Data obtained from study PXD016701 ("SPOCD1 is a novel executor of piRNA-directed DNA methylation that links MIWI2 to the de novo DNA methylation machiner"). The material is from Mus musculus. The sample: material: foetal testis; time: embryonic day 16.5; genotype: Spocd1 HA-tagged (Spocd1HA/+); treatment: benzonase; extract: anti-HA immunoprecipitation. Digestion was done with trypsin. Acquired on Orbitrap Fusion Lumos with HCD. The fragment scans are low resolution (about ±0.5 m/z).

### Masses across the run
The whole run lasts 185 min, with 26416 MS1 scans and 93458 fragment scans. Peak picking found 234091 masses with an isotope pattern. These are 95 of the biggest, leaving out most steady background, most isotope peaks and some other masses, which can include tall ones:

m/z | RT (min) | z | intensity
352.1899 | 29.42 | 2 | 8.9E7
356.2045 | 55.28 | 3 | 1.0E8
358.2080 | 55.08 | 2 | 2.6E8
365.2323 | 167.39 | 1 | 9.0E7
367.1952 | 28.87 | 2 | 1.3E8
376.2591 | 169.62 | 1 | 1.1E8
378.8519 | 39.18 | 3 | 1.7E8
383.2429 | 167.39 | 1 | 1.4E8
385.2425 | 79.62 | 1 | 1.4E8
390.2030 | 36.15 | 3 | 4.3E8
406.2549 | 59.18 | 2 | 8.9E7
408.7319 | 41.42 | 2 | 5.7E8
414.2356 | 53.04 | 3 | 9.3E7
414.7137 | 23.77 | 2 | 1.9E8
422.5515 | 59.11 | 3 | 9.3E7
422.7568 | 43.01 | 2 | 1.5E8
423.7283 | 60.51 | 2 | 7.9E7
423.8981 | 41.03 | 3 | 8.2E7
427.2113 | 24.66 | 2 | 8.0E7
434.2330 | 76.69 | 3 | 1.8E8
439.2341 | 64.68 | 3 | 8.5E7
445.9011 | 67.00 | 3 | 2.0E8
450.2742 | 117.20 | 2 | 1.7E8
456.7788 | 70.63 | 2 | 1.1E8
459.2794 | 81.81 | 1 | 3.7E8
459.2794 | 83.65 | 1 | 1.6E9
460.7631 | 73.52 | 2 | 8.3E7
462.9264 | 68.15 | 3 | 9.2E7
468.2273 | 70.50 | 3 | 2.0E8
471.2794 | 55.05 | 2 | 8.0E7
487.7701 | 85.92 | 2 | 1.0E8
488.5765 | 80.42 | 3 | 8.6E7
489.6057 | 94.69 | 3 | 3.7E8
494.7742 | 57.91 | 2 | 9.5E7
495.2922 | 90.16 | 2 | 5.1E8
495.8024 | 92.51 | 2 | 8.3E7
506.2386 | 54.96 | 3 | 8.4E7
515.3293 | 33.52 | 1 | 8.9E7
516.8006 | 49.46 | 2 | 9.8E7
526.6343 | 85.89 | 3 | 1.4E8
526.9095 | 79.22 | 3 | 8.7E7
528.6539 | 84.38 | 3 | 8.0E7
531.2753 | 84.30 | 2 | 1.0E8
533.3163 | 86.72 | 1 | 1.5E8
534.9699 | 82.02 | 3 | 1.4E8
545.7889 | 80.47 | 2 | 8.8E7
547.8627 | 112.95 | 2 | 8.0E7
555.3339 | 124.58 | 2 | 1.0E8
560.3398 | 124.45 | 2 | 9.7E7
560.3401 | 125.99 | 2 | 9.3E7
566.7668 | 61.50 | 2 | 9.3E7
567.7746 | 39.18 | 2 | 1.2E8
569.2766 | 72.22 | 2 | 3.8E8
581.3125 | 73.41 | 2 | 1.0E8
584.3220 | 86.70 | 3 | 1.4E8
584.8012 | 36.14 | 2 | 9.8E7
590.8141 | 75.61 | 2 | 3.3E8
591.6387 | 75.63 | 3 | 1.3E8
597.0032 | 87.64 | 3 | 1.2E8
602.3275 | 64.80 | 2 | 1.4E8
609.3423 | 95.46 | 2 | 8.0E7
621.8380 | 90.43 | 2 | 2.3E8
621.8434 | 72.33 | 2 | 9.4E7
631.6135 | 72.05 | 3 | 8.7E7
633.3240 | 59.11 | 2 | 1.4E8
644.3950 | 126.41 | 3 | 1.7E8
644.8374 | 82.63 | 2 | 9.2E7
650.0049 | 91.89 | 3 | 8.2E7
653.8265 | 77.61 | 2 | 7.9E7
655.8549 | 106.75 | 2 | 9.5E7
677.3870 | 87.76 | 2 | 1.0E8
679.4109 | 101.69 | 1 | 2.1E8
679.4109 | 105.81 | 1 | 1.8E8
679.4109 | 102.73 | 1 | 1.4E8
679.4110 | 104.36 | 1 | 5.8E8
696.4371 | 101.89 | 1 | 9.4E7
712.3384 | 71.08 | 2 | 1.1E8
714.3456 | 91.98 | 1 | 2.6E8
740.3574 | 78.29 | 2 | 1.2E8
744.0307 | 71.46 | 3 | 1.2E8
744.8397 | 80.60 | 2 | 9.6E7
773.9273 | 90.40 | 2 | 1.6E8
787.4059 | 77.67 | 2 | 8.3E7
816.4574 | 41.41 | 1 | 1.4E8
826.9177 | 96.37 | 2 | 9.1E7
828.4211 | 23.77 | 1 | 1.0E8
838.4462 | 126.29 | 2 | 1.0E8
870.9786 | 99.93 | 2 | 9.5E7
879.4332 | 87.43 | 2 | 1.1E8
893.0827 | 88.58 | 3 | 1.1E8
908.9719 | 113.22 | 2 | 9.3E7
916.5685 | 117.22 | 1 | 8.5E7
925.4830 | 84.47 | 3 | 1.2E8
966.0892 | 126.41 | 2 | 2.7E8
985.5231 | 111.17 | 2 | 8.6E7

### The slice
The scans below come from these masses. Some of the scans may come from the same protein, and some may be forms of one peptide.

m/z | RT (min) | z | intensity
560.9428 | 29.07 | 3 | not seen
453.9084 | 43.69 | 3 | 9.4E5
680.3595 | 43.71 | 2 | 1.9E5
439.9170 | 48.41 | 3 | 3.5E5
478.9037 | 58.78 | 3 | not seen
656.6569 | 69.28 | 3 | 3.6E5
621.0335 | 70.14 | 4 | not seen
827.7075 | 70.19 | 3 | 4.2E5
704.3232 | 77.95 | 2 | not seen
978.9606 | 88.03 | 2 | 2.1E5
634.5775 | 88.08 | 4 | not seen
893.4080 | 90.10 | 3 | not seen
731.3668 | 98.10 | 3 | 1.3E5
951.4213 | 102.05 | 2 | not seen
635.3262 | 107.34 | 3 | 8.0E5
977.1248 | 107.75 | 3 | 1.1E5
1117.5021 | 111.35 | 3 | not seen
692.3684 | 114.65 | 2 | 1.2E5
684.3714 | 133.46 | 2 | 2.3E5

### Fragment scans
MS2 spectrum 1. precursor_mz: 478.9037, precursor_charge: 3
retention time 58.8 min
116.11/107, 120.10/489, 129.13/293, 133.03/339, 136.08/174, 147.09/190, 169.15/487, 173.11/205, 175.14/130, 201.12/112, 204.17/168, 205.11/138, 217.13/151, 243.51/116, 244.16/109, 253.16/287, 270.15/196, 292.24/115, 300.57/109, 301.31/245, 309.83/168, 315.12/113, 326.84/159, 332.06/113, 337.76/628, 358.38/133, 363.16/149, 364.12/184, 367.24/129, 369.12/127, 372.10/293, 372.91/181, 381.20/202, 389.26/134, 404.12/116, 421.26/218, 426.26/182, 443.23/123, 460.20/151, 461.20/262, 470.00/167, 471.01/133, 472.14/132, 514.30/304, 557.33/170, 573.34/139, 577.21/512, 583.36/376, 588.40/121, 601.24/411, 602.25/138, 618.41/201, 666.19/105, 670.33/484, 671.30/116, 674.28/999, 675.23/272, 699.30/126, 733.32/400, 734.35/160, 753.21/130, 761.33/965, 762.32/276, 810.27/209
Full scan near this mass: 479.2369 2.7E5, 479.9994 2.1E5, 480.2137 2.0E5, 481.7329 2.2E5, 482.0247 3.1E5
Plausible peptides:
* LRPFSC[Carbamidomethyl]PVGGC[Carbamidomethyl]GK - 99%
Fragment assignments: 147.09 y1 +K | 204.17 y2 +G | 364.12 y3 +C[Carbamidomethyl] | 577.21 y6 +VGG | 674.28 y7 +P | 337.76 y7 2+ | 583.36 y11 2+ | 270.15 b2 +LR | 367.24 b3 +P | 514.30 b4 +F | 601.24 b5 +S | 301.31 b5 2+ | 761.33 b6 +C[Carbamidomethyl] | 381.20 b6 2+ | 404.12 y4-NH3 | 460.20 y5-H2O | 253.16 b2-NH3 | 573.34 a5 | 120.10 immonium F | 602.25 b5 isotope | 675.23 y7 isotope | 762.32 b6 isotope

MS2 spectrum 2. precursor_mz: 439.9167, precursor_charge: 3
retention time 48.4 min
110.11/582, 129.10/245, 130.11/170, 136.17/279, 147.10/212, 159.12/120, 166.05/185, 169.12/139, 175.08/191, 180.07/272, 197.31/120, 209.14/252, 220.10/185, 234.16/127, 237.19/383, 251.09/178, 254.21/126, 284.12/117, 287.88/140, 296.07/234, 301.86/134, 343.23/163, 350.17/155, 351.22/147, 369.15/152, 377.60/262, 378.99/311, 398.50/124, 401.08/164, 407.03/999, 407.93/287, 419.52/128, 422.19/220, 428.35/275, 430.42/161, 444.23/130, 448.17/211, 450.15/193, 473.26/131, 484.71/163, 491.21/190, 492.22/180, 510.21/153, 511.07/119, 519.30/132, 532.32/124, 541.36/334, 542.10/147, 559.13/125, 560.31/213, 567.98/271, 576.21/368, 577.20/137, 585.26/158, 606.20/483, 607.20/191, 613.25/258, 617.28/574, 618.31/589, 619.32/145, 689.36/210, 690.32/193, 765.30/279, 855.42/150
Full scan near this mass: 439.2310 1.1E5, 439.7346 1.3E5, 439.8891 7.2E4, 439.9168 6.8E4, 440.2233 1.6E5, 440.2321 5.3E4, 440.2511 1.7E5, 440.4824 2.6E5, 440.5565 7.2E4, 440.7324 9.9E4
Plausible peptides:
* VHLLTHGSLQGR - 99%
Fragment assignments: 175.08 y1 +R | 473.26 y4 +LQG | 560.31 y5 +S | 617.28 y6 +G | 377.60 y7 2+ +H | 855.42 y8 +T | 428.35 y8 2+ | 484.71 y9 2+ +L | 541.36 y10 2+ +L | 407.03 y11 3+ +H | 237.19 b2 +VH | 350.17 b3 +L | 209.14 a2 | 110.11 immonium H

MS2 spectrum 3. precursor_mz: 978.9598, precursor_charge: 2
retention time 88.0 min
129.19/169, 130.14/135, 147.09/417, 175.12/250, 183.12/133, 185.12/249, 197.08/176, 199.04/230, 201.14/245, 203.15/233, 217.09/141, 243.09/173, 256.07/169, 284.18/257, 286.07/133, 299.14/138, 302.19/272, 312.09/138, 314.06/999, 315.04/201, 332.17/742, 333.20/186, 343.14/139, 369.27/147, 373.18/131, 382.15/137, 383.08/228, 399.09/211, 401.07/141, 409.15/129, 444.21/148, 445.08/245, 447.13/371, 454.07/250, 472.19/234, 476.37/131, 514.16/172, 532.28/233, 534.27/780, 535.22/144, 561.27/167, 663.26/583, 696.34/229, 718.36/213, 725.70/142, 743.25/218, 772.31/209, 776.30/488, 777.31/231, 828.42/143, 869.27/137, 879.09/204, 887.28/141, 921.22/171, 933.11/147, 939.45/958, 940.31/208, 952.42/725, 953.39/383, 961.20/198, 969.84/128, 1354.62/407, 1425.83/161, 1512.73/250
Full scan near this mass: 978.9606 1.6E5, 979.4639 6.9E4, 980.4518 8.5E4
Plausible peptides:
* DSELSAGTGSLYLESGGSAR - 99%
Fragment assignments: 447.13 y5 | 534.27 y6 +S | 663.26 y7 +E | 776.30 y8 +L | 939.45 y9 +Y | 1354.62 y14 | 1425.83 y15 +A | 1512.73 y16 +S | 203.15 b2 +DS | 332.17 b3 +E | 445.08 b4 +L | 532.28 b5 +S | 373.18 y4-NH3 | 185.12 b2-H2O | 314.06 b3-H2O | 514.16 b5-H2O | 743.25 b8-H2O | 887.28 b10-H2O | 175.12 y1 or a2 | 969.84 precursor-H2O 2+ | 535.22 y6 isotope | 777.31 y8 isotope | 940.31 y9 isotope

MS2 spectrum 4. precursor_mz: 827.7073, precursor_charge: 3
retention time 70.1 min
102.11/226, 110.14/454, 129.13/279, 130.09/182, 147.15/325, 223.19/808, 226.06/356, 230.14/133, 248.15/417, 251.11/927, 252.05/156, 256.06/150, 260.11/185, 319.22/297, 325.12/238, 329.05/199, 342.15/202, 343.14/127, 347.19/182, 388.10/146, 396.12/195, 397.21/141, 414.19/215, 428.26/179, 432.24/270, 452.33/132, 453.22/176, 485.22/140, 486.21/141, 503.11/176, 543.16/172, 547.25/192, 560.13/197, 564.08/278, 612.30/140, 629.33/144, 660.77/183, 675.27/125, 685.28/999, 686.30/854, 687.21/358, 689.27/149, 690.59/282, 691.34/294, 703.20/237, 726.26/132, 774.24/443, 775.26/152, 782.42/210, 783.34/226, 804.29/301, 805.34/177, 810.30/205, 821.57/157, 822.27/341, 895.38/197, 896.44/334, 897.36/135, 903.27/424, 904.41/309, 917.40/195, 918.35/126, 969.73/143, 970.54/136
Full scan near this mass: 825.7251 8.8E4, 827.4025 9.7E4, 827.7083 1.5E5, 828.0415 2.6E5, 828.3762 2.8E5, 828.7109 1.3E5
Plausible peptides:
* HLYEC[Carbamidomethyl]AEEESDNSLEKDIATK - 99%
Fragment assignments: 147.15 y1 +K | 248.15 y2 +T | 319.22 y3 +A | 432.24 y4 +I | 547.25 y5 +D | 804.29 y7 +EK | 917.40 y8 +L | 660.77 y12 2+ | 251.11 b2 +HL | 414.19 b3 +Y | 543.16 b4 +E | 703.20 b5 +C[Carbamidomethyl] | 774.24 b6 +A | 903.27 b7 +E | 452.33 b7 2+ | 230.14 y2-H2O | 396.12 b3-H2O | 685.28 b5-H2O | 223.19 a2 | 675.27 y6 or a5 | 110.14 immonium H | 775.26 b6 isotope | 805.34 y7 isotope | 904.41 b7 isotope | 918.35 y8 isotope

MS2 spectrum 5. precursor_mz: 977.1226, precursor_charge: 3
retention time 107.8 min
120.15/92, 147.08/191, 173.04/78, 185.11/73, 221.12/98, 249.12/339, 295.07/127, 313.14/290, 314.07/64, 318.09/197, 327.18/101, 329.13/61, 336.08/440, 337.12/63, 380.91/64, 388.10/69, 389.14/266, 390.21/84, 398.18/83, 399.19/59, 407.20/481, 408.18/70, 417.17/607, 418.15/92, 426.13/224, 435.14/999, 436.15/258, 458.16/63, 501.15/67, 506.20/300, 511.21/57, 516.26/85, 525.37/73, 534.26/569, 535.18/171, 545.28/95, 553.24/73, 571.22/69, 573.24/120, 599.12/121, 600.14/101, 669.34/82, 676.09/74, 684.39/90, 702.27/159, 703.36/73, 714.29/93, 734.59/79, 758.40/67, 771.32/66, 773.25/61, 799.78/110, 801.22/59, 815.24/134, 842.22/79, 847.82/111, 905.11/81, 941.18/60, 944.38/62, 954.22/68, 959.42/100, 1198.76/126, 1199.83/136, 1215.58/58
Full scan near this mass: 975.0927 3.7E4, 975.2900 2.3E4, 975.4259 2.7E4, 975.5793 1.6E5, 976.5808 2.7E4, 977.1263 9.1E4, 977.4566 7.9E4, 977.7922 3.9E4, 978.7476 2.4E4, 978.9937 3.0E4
Plausible peptides:
* [Gln->pyro-Glu]-QHSVVPSQIFELEDGTSSYKDFAM[Oxidation]SK - 90%
Fragment assignments: 147.08 y1 +K | 599.12 y5 | 714.29 y6 +D | 669.34 y12 2+ | 847.82 y15 2+ +LED | 1198.76 y21 2+ | 249.12 b2 +[Gln->pyro-Glu]-QH | 336.08 b3 +S | 435.14 b4 +V | 534.26 b5 +V | 959.42 b9 | 318.09 b3-H2O | 417.17 b4-H2O | 516.26 b5-H2O | 221.12 a2 | 407.20 a4 | 506.20 a5 | 120.15 immonium F | 436.15 b4 isotope | 535.18 b5 isotope

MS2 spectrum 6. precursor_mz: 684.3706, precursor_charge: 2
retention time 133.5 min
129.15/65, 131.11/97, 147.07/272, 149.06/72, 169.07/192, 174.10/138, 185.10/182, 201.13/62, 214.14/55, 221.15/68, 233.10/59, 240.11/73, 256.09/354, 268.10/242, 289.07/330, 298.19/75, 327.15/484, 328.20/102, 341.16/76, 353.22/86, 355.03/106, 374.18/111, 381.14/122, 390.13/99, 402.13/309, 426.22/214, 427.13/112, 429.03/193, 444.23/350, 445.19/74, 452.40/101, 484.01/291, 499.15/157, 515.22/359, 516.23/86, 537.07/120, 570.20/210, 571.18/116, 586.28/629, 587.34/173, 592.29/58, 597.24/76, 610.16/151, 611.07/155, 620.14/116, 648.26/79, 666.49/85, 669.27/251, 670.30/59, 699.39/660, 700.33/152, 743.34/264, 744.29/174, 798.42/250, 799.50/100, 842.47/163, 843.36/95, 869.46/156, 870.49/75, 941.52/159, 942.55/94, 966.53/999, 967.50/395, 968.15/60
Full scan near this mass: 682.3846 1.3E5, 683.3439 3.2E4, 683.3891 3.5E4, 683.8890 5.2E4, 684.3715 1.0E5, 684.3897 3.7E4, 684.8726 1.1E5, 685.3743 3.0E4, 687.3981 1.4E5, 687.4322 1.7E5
Plausible peptides:
* [Acetyl]-MDLPAVLAAPATR - 99%
Fragment assignments: 444.23 y4 | 515.22 y5 +A | 586.28 y6 +A | 699.39 y7 +L | 798.42 y8 +V | 869.46 y9 +A | 966.53 y10 +P | 484.01 y10 2+ | 174.10 b1 +[Acetyl]-M | 289.07 b2 +D | 402.13 b3 +L | 499.15 b4 +P | 570.20 b5 +A | 669.27 b6 +V | 341.16 y7-H2O 2+ | 374.18 a3 | 426.22 y4-H2O or y9-H2O 2+ | 445.19 y4 isotope | 516.23 y5 isotope | 587.34 y6 isotope | 670.30 b6 isotope | 700.33 y7 isotope | 799.50 y8 isotope | 870.49 y9 isotope | 967.50 y10 isotope

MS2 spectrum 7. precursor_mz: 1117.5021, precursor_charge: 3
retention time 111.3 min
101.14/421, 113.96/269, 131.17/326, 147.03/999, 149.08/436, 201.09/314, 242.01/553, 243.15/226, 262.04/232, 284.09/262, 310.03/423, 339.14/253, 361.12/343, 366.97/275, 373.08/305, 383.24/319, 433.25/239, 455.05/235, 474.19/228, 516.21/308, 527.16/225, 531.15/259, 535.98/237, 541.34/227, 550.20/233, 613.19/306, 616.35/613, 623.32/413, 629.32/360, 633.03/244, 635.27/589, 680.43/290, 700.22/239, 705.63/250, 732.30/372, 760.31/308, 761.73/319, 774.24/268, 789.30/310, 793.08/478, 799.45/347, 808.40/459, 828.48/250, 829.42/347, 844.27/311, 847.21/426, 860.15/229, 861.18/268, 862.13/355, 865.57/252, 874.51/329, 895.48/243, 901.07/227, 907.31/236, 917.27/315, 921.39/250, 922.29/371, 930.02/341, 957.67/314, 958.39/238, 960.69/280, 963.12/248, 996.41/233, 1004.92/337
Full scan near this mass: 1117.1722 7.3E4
Plausible peptides: not identified

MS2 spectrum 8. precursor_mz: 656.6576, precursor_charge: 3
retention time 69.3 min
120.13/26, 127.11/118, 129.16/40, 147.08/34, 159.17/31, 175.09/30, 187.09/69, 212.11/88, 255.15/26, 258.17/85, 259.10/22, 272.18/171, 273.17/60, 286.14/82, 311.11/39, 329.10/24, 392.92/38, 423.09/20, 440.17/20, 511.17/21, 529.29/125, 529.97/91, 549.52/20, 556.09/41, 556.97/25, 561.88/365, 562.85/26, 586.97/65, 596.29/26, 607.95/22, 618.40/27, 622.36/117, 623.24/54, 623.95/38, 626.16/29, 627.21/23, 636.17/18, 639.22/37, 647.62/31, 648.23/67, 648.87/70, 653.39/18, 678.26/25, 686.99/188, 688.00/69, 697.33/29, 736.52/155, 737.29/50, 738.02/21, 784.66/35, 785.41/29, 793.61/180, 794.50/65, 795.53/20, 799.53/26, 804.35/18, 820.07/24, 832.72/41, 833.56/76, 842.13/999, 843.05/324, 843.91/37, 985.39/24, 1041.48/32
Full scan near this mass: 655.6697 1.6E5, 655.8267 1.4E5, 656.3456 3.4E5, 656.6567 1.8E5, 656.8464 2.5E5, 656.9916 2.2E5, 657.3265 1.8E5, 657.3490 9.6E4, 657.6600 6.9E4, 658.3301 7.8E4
Plausible peptides:
* VWPNVEADGSEPTRTPGR - 99%
Fragment assignments: 175.09 y1 +R | 329.10 y3 +PG | 529.29 y10 2+ | 586.97 y11 2+ +D | 622.36 y12 2+ +A | 686.99 y13 2+ +E | 736.52 y14 2+ +V | 793.61 y15 2+ +N | 842.13 y16 2+ +P | 561.88 y16 3+ | 286.14 b2 +VW | 596.29 b5 +PNV | 258.17 a2 | 159.17 immonium W

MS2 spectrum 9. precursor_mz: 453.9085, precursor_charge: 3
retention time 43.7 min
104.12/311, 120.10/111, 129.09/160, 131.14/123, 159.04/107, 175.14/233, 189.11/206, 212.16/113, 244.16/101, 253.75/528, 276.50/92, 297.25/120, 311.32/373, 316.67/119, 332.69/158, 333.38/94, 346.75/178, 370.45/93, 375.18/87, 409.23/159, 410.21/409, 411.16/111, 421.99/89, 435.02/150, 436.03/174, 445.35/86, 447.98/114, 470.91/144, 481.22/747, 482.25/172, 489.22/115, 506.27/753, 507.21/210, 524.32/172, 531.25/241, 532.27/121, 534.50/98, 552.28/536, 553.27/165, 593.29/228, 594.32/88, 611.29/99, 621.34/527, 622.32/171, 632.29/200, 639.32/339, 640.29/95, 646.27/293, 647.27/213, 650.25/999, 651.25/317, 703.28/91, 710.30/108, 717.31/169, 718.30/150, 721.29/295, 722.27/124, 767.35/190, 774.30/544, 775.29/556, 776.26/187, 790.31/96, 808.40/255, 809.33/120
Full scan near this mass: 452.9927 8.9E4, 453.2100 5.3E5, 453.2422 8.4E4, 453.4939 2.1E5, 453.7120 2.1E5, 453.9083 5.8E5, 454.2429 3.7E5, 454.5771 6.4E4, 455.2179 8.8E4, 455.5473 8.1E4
Plausible peptides:
* RGPVAASAGSPAYR - 99%
Fragment assignments: 175.14 y1 +R | 409.23 y3 +AY | 506.27 y4 +P | 253.75 y4 2+ | 593.29 y5 +S | 297.25 y5 2+ | 650.25 y6 +G | 721.29 y7 +A | 808.40 y8 +S | 410.21 b4 | 481.22 b5 +A | 552.28 b6 +A | 639.32 b7 +S | 710.30 b8 +A | 767.35 b9 +G | 489.22 y4-NH3 | 632.29 y6-H2O | 621.34 b7-H2O | 129.09 a1 | 524.32 a6 | 311.32 b7-H2O 2+ or b3 | 447.98 precursor-H2O 3+ | 411.16 b4 isotope | 482.25 b5 isotope | 507.21 y4 isotope | 553.27 b6 isotope | 594.32 y5 isotope | 622.32 b7-H2O isotope | 640.29 b7 isotope | 651.25 y6 isotope | 722.27 y7 isotope | 809.33 y8 isotope

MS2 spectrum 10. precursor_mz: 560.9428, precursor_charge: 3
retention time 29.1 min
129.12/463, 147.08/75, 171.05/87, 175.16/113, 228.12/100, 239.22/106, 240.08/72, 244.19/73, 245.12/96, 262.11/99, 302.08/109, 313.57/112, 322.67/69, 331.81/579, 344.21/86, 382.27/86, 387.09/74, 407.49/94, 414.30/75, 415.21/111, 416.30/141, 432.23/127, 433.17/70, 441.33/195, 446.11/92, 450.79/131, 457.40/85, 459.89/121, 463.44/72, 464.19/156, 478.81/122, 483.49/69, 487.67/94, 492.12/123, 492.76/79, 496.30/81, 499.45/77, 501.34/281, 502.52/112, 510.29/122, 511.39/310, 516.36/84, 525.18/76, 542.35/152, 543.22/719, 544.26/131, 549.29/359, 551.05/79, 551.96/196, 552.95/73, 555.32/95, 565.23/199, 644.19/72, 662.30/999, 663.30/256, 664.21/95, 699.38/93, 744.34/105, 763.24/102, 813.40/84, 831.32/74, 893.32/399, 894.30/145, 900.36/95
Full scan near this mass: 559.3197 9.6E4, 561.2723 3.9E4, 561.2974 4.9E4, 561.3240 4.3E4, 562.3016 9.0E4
Plausible peptides:
* KRDSEAGSSTPTTSTR - 98%
Fragment assignments: 175.16 y1 +R | 464.19 y4 +TST | 565.23 y5 +T | 662.30 y6 +P | 331.81 y6 2+ | 763.24 y7 +T | 244.19 b4 2+ | 344.21 b6 2+ +EA | 744.34 b7 +G | 831.32 b8 +S | 416.30 b8 2+ | 459.89 b9 2+ +S | 510.29 b10 2+ +T | 446.11 y4-H2O | 644.19 y6-H2O | 450.79 b9-H2O 2+ | 501.34 b10-H2O 2+ | 382.27 b3-H2O or y7 2+ | 663.30 y6 isotope

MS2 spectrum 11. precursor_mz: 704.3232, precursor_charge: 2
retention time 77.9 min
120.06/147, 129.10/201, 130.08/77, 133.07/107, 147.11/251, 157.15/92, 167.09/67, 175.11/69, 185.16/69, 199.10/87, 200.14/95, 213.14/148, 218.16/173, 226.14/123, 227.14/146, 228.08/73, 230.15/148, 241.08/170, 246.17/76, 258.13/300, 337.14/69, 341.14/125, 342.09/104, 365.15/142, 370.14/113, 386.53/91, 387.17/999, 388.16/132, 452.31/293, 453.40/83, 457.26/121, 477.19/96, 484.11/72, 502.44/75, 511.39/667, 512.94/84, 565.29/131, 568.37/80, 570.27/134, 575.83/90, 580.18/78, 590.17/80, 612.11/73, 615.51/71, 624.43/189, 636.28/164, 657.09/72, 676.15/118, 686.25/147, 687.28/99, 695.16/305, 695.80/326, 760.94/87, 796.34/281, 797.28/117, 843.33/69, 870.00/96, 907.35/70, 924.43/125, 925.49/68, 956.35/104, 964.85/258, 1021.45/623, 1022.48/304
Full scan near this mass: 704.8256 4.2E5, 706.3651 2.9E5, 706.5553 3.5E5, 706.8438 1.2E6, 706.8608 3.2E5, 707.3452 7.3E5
Plausible peptides:
* C[Carbamidomethyl]PEPQC[Carbamidomethyl]ALSFAK - 99%
Fragment assignments: 147.11 y1 +K | 218.16 y2 +A | 365.15 y3 +F | 452.31 y4 +S | 565.29 y5 +L | 636.28 y6 +A | 796.34 y7 +C[Carbamidomethyl] | 924.43 y8 +Q | 1021.45 y9 +P | 511.39 y9 2+ | 575.83 y10 2+ +E | 624.43 y11 2+ +P | 258.13 b2 +C[Carbamidomethyl]P | 387.17 b3 +E | 484.11 b4 +P | 612.11 b5 +Q | 843.33 b7 +C[Carbamidomethyl]A | 956.35 b8 +L | 129.10 y1-H2O | 200.14 y2-H2O | 907.35 y8-NH3 | 133.07 a1 | 230.15 a2 | 695.16 precursor-H2O 2+ | 120.06 immonium F | 388.16 b3 isotope | 453.40 y4 isotope | 797.28 y7 isotope | 925.49 y8 isotope | 1022.48 y9 isotope

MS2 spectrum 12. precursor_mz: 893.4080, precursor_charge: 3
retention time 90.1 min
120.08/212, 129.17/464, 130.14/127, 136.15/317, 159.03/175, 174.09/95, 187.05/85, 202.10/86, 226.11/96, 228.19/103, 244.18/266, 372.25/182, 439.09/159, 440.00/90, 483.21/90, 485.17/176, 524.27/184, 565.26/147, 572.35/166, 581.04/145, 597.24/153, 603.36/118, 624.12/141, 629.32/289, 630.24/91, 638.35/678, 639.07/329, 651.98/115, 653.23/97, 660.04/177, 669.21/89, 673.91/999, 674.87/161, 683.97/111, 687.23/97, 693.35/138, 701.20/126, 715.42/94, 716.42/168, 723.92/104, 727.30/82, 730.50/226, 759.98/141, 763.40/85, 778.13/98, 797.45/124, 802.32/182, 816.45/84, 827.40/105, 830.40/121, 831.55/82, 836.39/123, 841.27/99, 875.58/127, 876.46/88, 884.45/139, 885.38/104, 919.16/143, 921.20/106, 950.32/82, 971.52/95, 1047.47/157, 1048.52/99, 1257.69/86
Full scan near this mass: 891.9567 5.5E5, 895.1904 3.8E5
Plausible peptides: unassigned

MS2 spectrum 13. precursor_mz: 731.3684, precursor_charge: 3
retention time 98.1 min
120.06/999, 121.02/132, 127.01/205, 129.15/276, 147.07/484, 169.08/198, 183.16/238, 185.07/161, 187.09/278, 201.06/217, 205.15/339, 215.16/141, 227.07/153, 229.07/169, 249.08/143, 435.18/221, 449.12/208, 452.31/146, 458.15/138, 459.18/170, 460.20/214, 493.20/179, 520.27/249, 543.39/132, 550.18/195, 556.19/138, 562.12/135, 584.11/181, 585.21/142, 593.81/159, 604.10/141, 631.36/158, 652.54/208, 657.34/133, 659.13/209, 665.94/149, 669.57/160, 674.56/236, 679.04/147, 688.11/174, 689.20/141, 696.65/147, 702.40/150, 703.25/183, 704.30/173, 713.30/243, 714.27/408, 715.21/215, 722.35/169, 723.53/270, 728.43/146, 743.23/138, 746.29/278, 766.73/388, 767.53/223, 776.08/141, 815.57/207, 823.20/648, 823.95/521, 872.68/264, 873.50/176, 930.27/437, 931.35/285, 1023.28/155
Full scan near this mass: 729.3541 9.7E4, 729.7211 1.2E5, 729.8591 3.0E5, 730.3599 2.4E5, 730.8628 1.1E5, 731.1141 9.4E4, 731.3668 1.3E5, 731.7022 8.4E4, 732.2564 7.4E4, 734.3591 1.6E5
Plausible peptides:
* FGEDVLEVIKDSNPVDKC[Carbamidomethyl]K - 99%
Fragment assignments: 147.07 y1 +K | 435.18 y3 +KC[Carbamidomethyl] | 550.18 y4 +D | 746.29 y6 +PV | 652.54 y11 2+ | 766.73 y13 2+ +EV | 823.20 y14 2+ +L | 872.68 y15 2+ +V | 930.27 y16 2+ +D | 205.15 b2 +FG | 449.12 b4 +ED | 129.15 y1-H2O | 187.09 b2-H2O | 1023.28 y18 2+ or b18 2+ | 120.06 immonium F

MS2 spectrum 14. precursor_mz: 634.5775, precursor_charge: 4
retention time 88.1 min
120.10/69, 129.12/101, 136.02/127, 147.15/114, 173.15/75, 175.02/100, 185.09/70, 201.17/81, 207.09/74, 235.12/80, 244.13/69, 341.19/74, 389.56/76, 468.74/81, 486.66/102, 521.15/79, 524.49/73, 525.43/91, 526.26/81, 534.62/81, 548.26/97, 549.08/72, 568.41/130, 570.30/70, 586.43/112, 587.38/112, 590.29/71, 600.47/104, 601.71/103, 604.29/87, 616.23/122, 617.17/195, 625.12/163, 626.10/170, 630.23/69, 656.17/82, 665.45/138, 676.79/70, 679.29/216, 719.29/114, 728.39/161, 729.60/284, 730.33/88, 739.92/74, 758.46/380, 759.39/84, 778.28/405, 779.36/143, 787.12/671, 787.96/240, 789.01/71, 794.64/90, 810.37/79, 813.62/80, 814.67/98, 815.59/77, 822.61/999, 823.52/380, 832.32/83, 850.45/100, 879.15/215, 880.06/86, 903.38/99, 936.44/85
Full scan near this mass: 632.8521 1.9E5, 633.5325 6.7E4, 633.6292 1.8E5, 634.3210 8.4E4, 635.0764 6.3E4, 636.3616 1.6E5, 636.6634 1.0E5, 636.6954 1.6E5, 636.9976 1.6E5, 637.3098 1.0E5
Plausible peptides: no confident match

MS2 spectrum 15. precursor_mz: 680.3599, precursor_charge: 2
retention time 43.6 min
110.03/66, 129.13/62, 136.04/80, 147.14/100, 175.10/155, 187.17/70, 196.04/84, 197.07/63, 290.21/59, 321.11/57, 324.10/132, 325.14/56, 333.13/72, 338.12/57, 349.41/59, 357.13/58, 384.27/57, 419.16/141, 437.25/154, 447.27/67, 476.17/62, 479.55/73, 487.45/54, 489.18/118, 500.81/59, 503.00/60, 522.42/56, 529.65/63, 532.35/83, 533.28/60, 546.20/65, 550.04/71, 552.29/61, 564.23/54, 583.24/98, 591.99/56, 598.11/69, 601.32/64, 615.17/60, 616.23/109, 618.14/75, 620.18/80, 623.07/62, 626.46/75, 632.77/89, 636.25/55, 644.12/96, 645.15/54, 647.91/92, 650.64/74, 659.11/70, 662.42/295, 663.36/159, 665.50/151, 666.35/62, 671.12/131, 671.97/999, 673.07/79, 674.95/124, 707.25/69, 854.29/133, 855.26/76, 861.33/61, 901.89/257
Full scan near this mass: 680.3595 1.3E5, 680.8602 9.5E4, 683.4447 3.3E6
Plausible peptides:
* RGPVAASAGSPAYR - 99%
Fragment assignments: 175.10 y1 +R | 338.12 y2 +Y | 552.29 b6 | 854.29 b10 | 321.11 y2-NH3 | 489.18 y4-NH3 | 861.33 y9-H2O | 196.04 b2-H2O | 129.13 a1 | 671.12 precursor-H2O 2+ | 136.04 immonium Y | 855.26 b10 isotope

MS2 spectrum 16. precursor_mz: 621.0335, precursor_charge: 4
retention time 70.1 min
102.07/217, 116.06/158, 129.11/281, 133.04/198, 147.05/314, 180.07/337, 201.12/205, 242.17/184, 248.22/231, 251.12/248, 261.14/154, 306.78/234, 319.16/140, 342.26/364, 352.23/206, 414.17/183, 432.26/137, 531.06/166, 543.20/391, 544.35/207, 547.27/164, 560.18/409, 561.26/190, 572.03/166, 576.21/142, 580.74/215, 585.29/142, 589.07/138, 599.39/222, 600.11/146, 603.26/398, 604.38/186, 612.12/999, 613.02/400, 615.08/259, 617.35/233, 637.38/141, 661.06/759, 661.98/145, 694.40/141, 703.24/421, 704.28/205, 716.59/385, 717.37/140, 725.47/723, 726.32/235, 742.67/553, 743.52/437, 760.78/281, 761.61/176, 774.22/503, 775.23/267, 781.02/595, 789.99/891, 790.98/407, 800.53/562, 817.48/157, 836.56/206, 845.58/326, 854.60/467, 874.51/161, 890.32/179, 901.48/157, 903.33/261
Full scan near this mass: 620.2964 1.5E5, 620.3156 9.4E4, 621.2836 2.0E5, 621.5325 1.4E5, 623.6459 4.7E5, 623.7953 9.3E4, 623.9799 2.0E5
The same neutral mass as scan 4, at another charge and at about the same time. The peaks in common include that scan's b6, b7, y1, y2, y3, y4, y5 and y12 2+.
Plausible peptides:
* HLYEC[Carbamidomethyl]AEEESDNSLEKDIATK - 99%
Fragment assignments: 147.05 y1 +K | 248.22 y2 +T | 319.16 y3 +A | 432.26 y4 +I | 547.27 y5 +D | 560.18 y10 2+ | 617.35 y11 2+ +D | 661.06 y12 2+ +S | 725.47 y13 2+ +E | 789.99 y14 2+ +E | 854.60 y15 2+ +E | 251.12 b2 +HL | 414.17 b3 +Y | 543.20 b4 +E | 703.24 b5 +C[Carbamidomethyl] | 352.23 b5 2+ | 774.22 b6 +A | 903.33 b7 +E | 704.28 b5 isotope | 775.23 b6 isotope

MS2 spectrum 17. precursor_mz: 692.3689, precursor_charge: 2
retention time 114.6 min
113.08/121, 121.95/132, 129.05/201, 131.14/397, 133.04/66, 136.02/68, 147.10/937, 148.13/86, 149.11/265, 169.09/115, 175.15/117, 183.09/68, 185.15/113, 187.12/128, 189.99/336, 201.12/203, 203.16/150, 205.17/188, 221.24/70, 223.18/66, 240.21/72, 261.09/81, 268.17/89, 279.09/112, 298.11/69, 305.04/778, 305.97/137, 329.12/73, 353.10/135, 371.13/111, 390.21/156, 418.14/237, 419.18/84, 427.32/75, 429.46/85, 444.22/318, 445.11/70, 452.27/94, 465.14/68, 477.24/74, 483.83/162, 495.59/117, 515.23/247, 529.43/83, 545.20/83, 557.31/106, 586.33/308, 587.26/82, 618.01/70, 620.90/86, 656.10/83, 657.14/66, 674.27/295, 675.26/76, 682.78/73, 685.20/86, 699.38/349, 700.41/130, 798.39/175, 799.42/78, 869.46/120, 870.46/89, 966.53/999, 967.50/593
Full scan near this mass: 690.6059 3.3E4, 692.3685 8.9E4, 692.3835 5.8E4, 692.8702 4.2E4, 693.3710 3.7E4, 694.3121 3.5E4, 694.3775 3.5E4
Against scan 6, the neutral mass is about 16.00 Da heavier. Shared peaks include that scan's y4, y6, y7, y9, y10 and y10 2+. Moved by the same mass: scan 6's b1 to 189.99, b2 to 305.04, b3 to 418.14, b6 to 685.20.
Plausible peptides:
* [Acetyl]-M[Oxidation]DLPAVLAAPATR - 99%
Fragment assignments: 175.15 y1 +R | 444.22 y4 +PAT | 586.33 y6 +AA | 699.38 y7 +L | 869.46 y9 +AV | 966.53 y10 +P | 483.83 y10 2+ | 189.99 b1 +[Acetyl]-M[Oxidation] | 305.04 b2 +D | 418.14 b3 +L | 685.20 b6 +PAV | 329.12 y3-H2O | 427.32 y4-NH3 | 390.21 a3 | 515.23 b4 or y5 | 798.39 b7 or y8 | 419.18 b3 isotope | 445.11 y4 isotope | 587.26 y6 isotope | 700.41 y7 isotope | 967.50 y10 isotope

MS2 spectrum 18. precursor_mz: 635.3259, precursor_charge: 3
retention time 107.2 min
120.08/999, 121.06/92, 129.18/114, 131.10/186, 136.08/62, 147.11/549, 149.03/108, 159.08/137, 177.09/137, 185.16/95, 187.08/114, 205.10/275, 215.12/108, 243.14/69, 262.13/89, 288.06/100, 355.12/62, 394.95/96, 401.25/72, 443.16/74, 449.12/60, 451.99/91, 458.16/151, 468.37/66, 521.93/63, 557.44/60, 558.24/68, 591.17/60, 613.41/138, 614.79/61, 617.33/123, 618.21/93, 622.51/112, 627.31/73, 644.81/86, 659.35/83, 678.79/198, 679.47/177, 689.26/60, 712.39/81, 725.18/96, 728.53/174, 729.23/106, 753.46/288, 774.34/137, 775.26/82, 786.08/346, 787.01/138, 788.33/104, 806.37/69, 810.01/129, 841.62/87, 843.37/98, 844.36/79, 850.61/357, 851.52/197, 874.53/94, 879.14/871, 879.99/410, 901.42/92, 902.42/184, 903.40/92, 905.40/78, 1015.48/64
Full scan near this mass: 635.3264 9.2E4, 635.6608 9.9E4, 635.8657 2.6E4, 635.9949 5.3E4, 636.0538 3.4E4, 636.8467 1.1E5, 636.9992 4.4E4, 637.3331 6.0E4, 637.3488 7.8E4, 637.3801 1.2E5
Compared with scan 13, the neutral mass is about 288.13 Da lighter. Shared peaks include that scan's b2, b4 and y1. Moved by the same mass, divided by the ion's charge: scan 13's y4 to 262.13 (y2 here), y6 to 458.16 (y4 here), y13 2+ to 622.51 (y11 2+ here), y14 2+ to 678.79 (y12 2+ here), y15 2+ to 728.53 (y13 2+ here).
Plausible peptides:
* FGEDVLEVIKDSNPVDK - 99%
Fragment assignments: 147.11 y1 +K | 262.13 y2 +D | 458.16 y4 +PV | 659.35 y6 +SN | 774.34 y7 +D | 902.42 y8 +K | 451.99 y8 2+ | 1015.48 y9 +I | 558.24 y10 2+ +V | 622.51 y11 2+ +E | 678.79 y12 2+ +L | 728.53 y13 2+ +V | 786.08 y14 2+ +D | 850.61 y15 2+ +E | 879.14 y16 2+ +G | 205.10 b2 +FG | 449.12 b4 +ED | 129.18 y1-H2O | 187.08 b2-H2O | 177.09 a2 | 120.08 immonium F | 775.26 y7 isotope | 903.40 y8 isotope

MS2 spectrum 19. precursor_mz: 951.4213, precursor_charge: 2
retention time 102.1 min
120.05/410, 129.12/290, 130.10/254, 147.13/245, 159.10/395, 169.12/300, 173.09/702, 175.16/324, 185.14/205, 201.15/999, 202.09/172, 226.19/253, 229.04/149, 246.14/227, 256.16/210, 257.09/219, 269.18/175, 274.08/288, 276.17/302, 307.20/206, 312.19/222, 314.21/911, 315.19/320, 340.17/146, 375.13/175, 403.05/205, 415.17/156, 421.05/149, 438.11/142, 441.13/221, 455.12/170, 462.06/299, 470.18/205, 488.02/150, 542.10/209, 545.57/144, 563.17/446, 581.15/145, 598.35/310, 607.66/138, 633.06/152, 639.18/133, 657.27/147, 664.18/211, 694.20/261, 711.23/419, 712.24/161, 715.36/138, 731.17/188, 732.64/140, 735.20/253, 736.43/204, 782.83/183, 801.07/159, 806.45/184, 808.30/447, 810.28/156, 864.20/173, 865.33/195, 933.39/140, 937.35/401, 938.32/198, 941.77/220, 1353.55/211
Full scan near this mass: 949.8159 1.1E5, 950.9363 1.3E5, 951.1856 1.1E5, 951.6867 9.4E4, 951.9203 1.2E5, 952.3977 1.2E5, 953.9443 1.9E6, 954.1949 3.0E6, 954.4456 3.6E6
Plausible peptides:
* WSFQTSDLENMTSAER - 99%
Fragment assignments: 175.16 y1 +R | 375.13 y3 +AE | 462.06 y4 +S | 563.17 y5 +T | 694.20 y6 +M | 808.30 y7 +N | 937.35 y8 +E | 1353.55 y12 | 274.08 b2 +WS | 421.05 b3 +F | 403.05 b3-H2O | 246.14 a2 | 120.05 immonium F | 938.32 y8 isotope

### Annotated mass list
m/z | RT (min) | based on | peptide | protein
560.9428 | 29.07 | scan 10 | KRDSEAGSSTPTTSTR | Smarca4
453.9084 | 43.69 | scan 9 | RGPVAASAGSPAYR | Zxdc
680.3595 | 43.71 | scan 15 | RGPVAASAGSPAYR | Zxdc
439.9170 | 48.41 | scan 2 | VHLLTHGSLQGR | Zxdc
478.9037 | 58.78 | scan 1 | LRPFSC[Carbamidomethyl]PVGGC[Carbamidomethyl]GK | Zxdc
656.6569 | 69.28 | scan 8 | VWPNVEADGSEPTRTPGR | Pik3c3
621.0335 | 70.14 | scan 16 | HLYEC[Carbamidomethyl]AEEESDNSLEKDIATK | Mios
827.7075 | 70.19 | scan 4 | HLYEC[Carbamidomethyl]AEEESDNSLEKDIATK | Mios
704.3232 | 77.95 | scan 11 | C[Carbamidomethyl]PEPQC[Carbamidomethyl]ALSFAK | Zxdc
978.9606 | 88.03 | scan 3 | DSELSAGTGSLYLESGGSAR | Zxdc
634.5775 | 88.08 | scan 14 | unassigned | -
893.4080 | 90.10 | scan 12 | unassigned | -
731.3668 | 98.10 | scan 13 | FGEDVLEVIKDSNPVDKC[Carbamidomethyl]K | Dock7
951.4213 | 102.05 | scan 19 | WSFQTSDLENMTSAER | Arid4b
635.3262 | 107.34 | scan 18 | FGEDVLEVIKDSNPVDK | Dock7
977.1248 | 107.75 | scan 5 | [Gln->pyro-Glu]-QHSVVPSQIFELEDGTSSYKDFAM[Oxidation]SK | Hnrnpll
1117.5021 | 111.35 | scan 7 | unassigned | -
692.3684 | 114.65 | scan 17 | [Acetyl]-M[Oxidation]DLPAVLAAPATR | Zxdc
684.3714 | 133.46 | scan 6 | [Acetyl]-MDLPAVLAAPATR | Zxdc

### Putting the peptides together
- Scans 1, 2, 3, 6, 9, 11, 15 and 17: 6 peptides of Zinc finger protein ZXDC (Zxdc, Q8C8V1). These scans cover residues 1-13, 164-189, 195-206, 236-248 and 699-718 of its 858 residues.
- Scans 13 and 18: 2 peptides of Dedicator of cytokinesis protein 7 (Dock7, Q8R1A4). These scans cover residues 1875-1893 of its 2130 residues.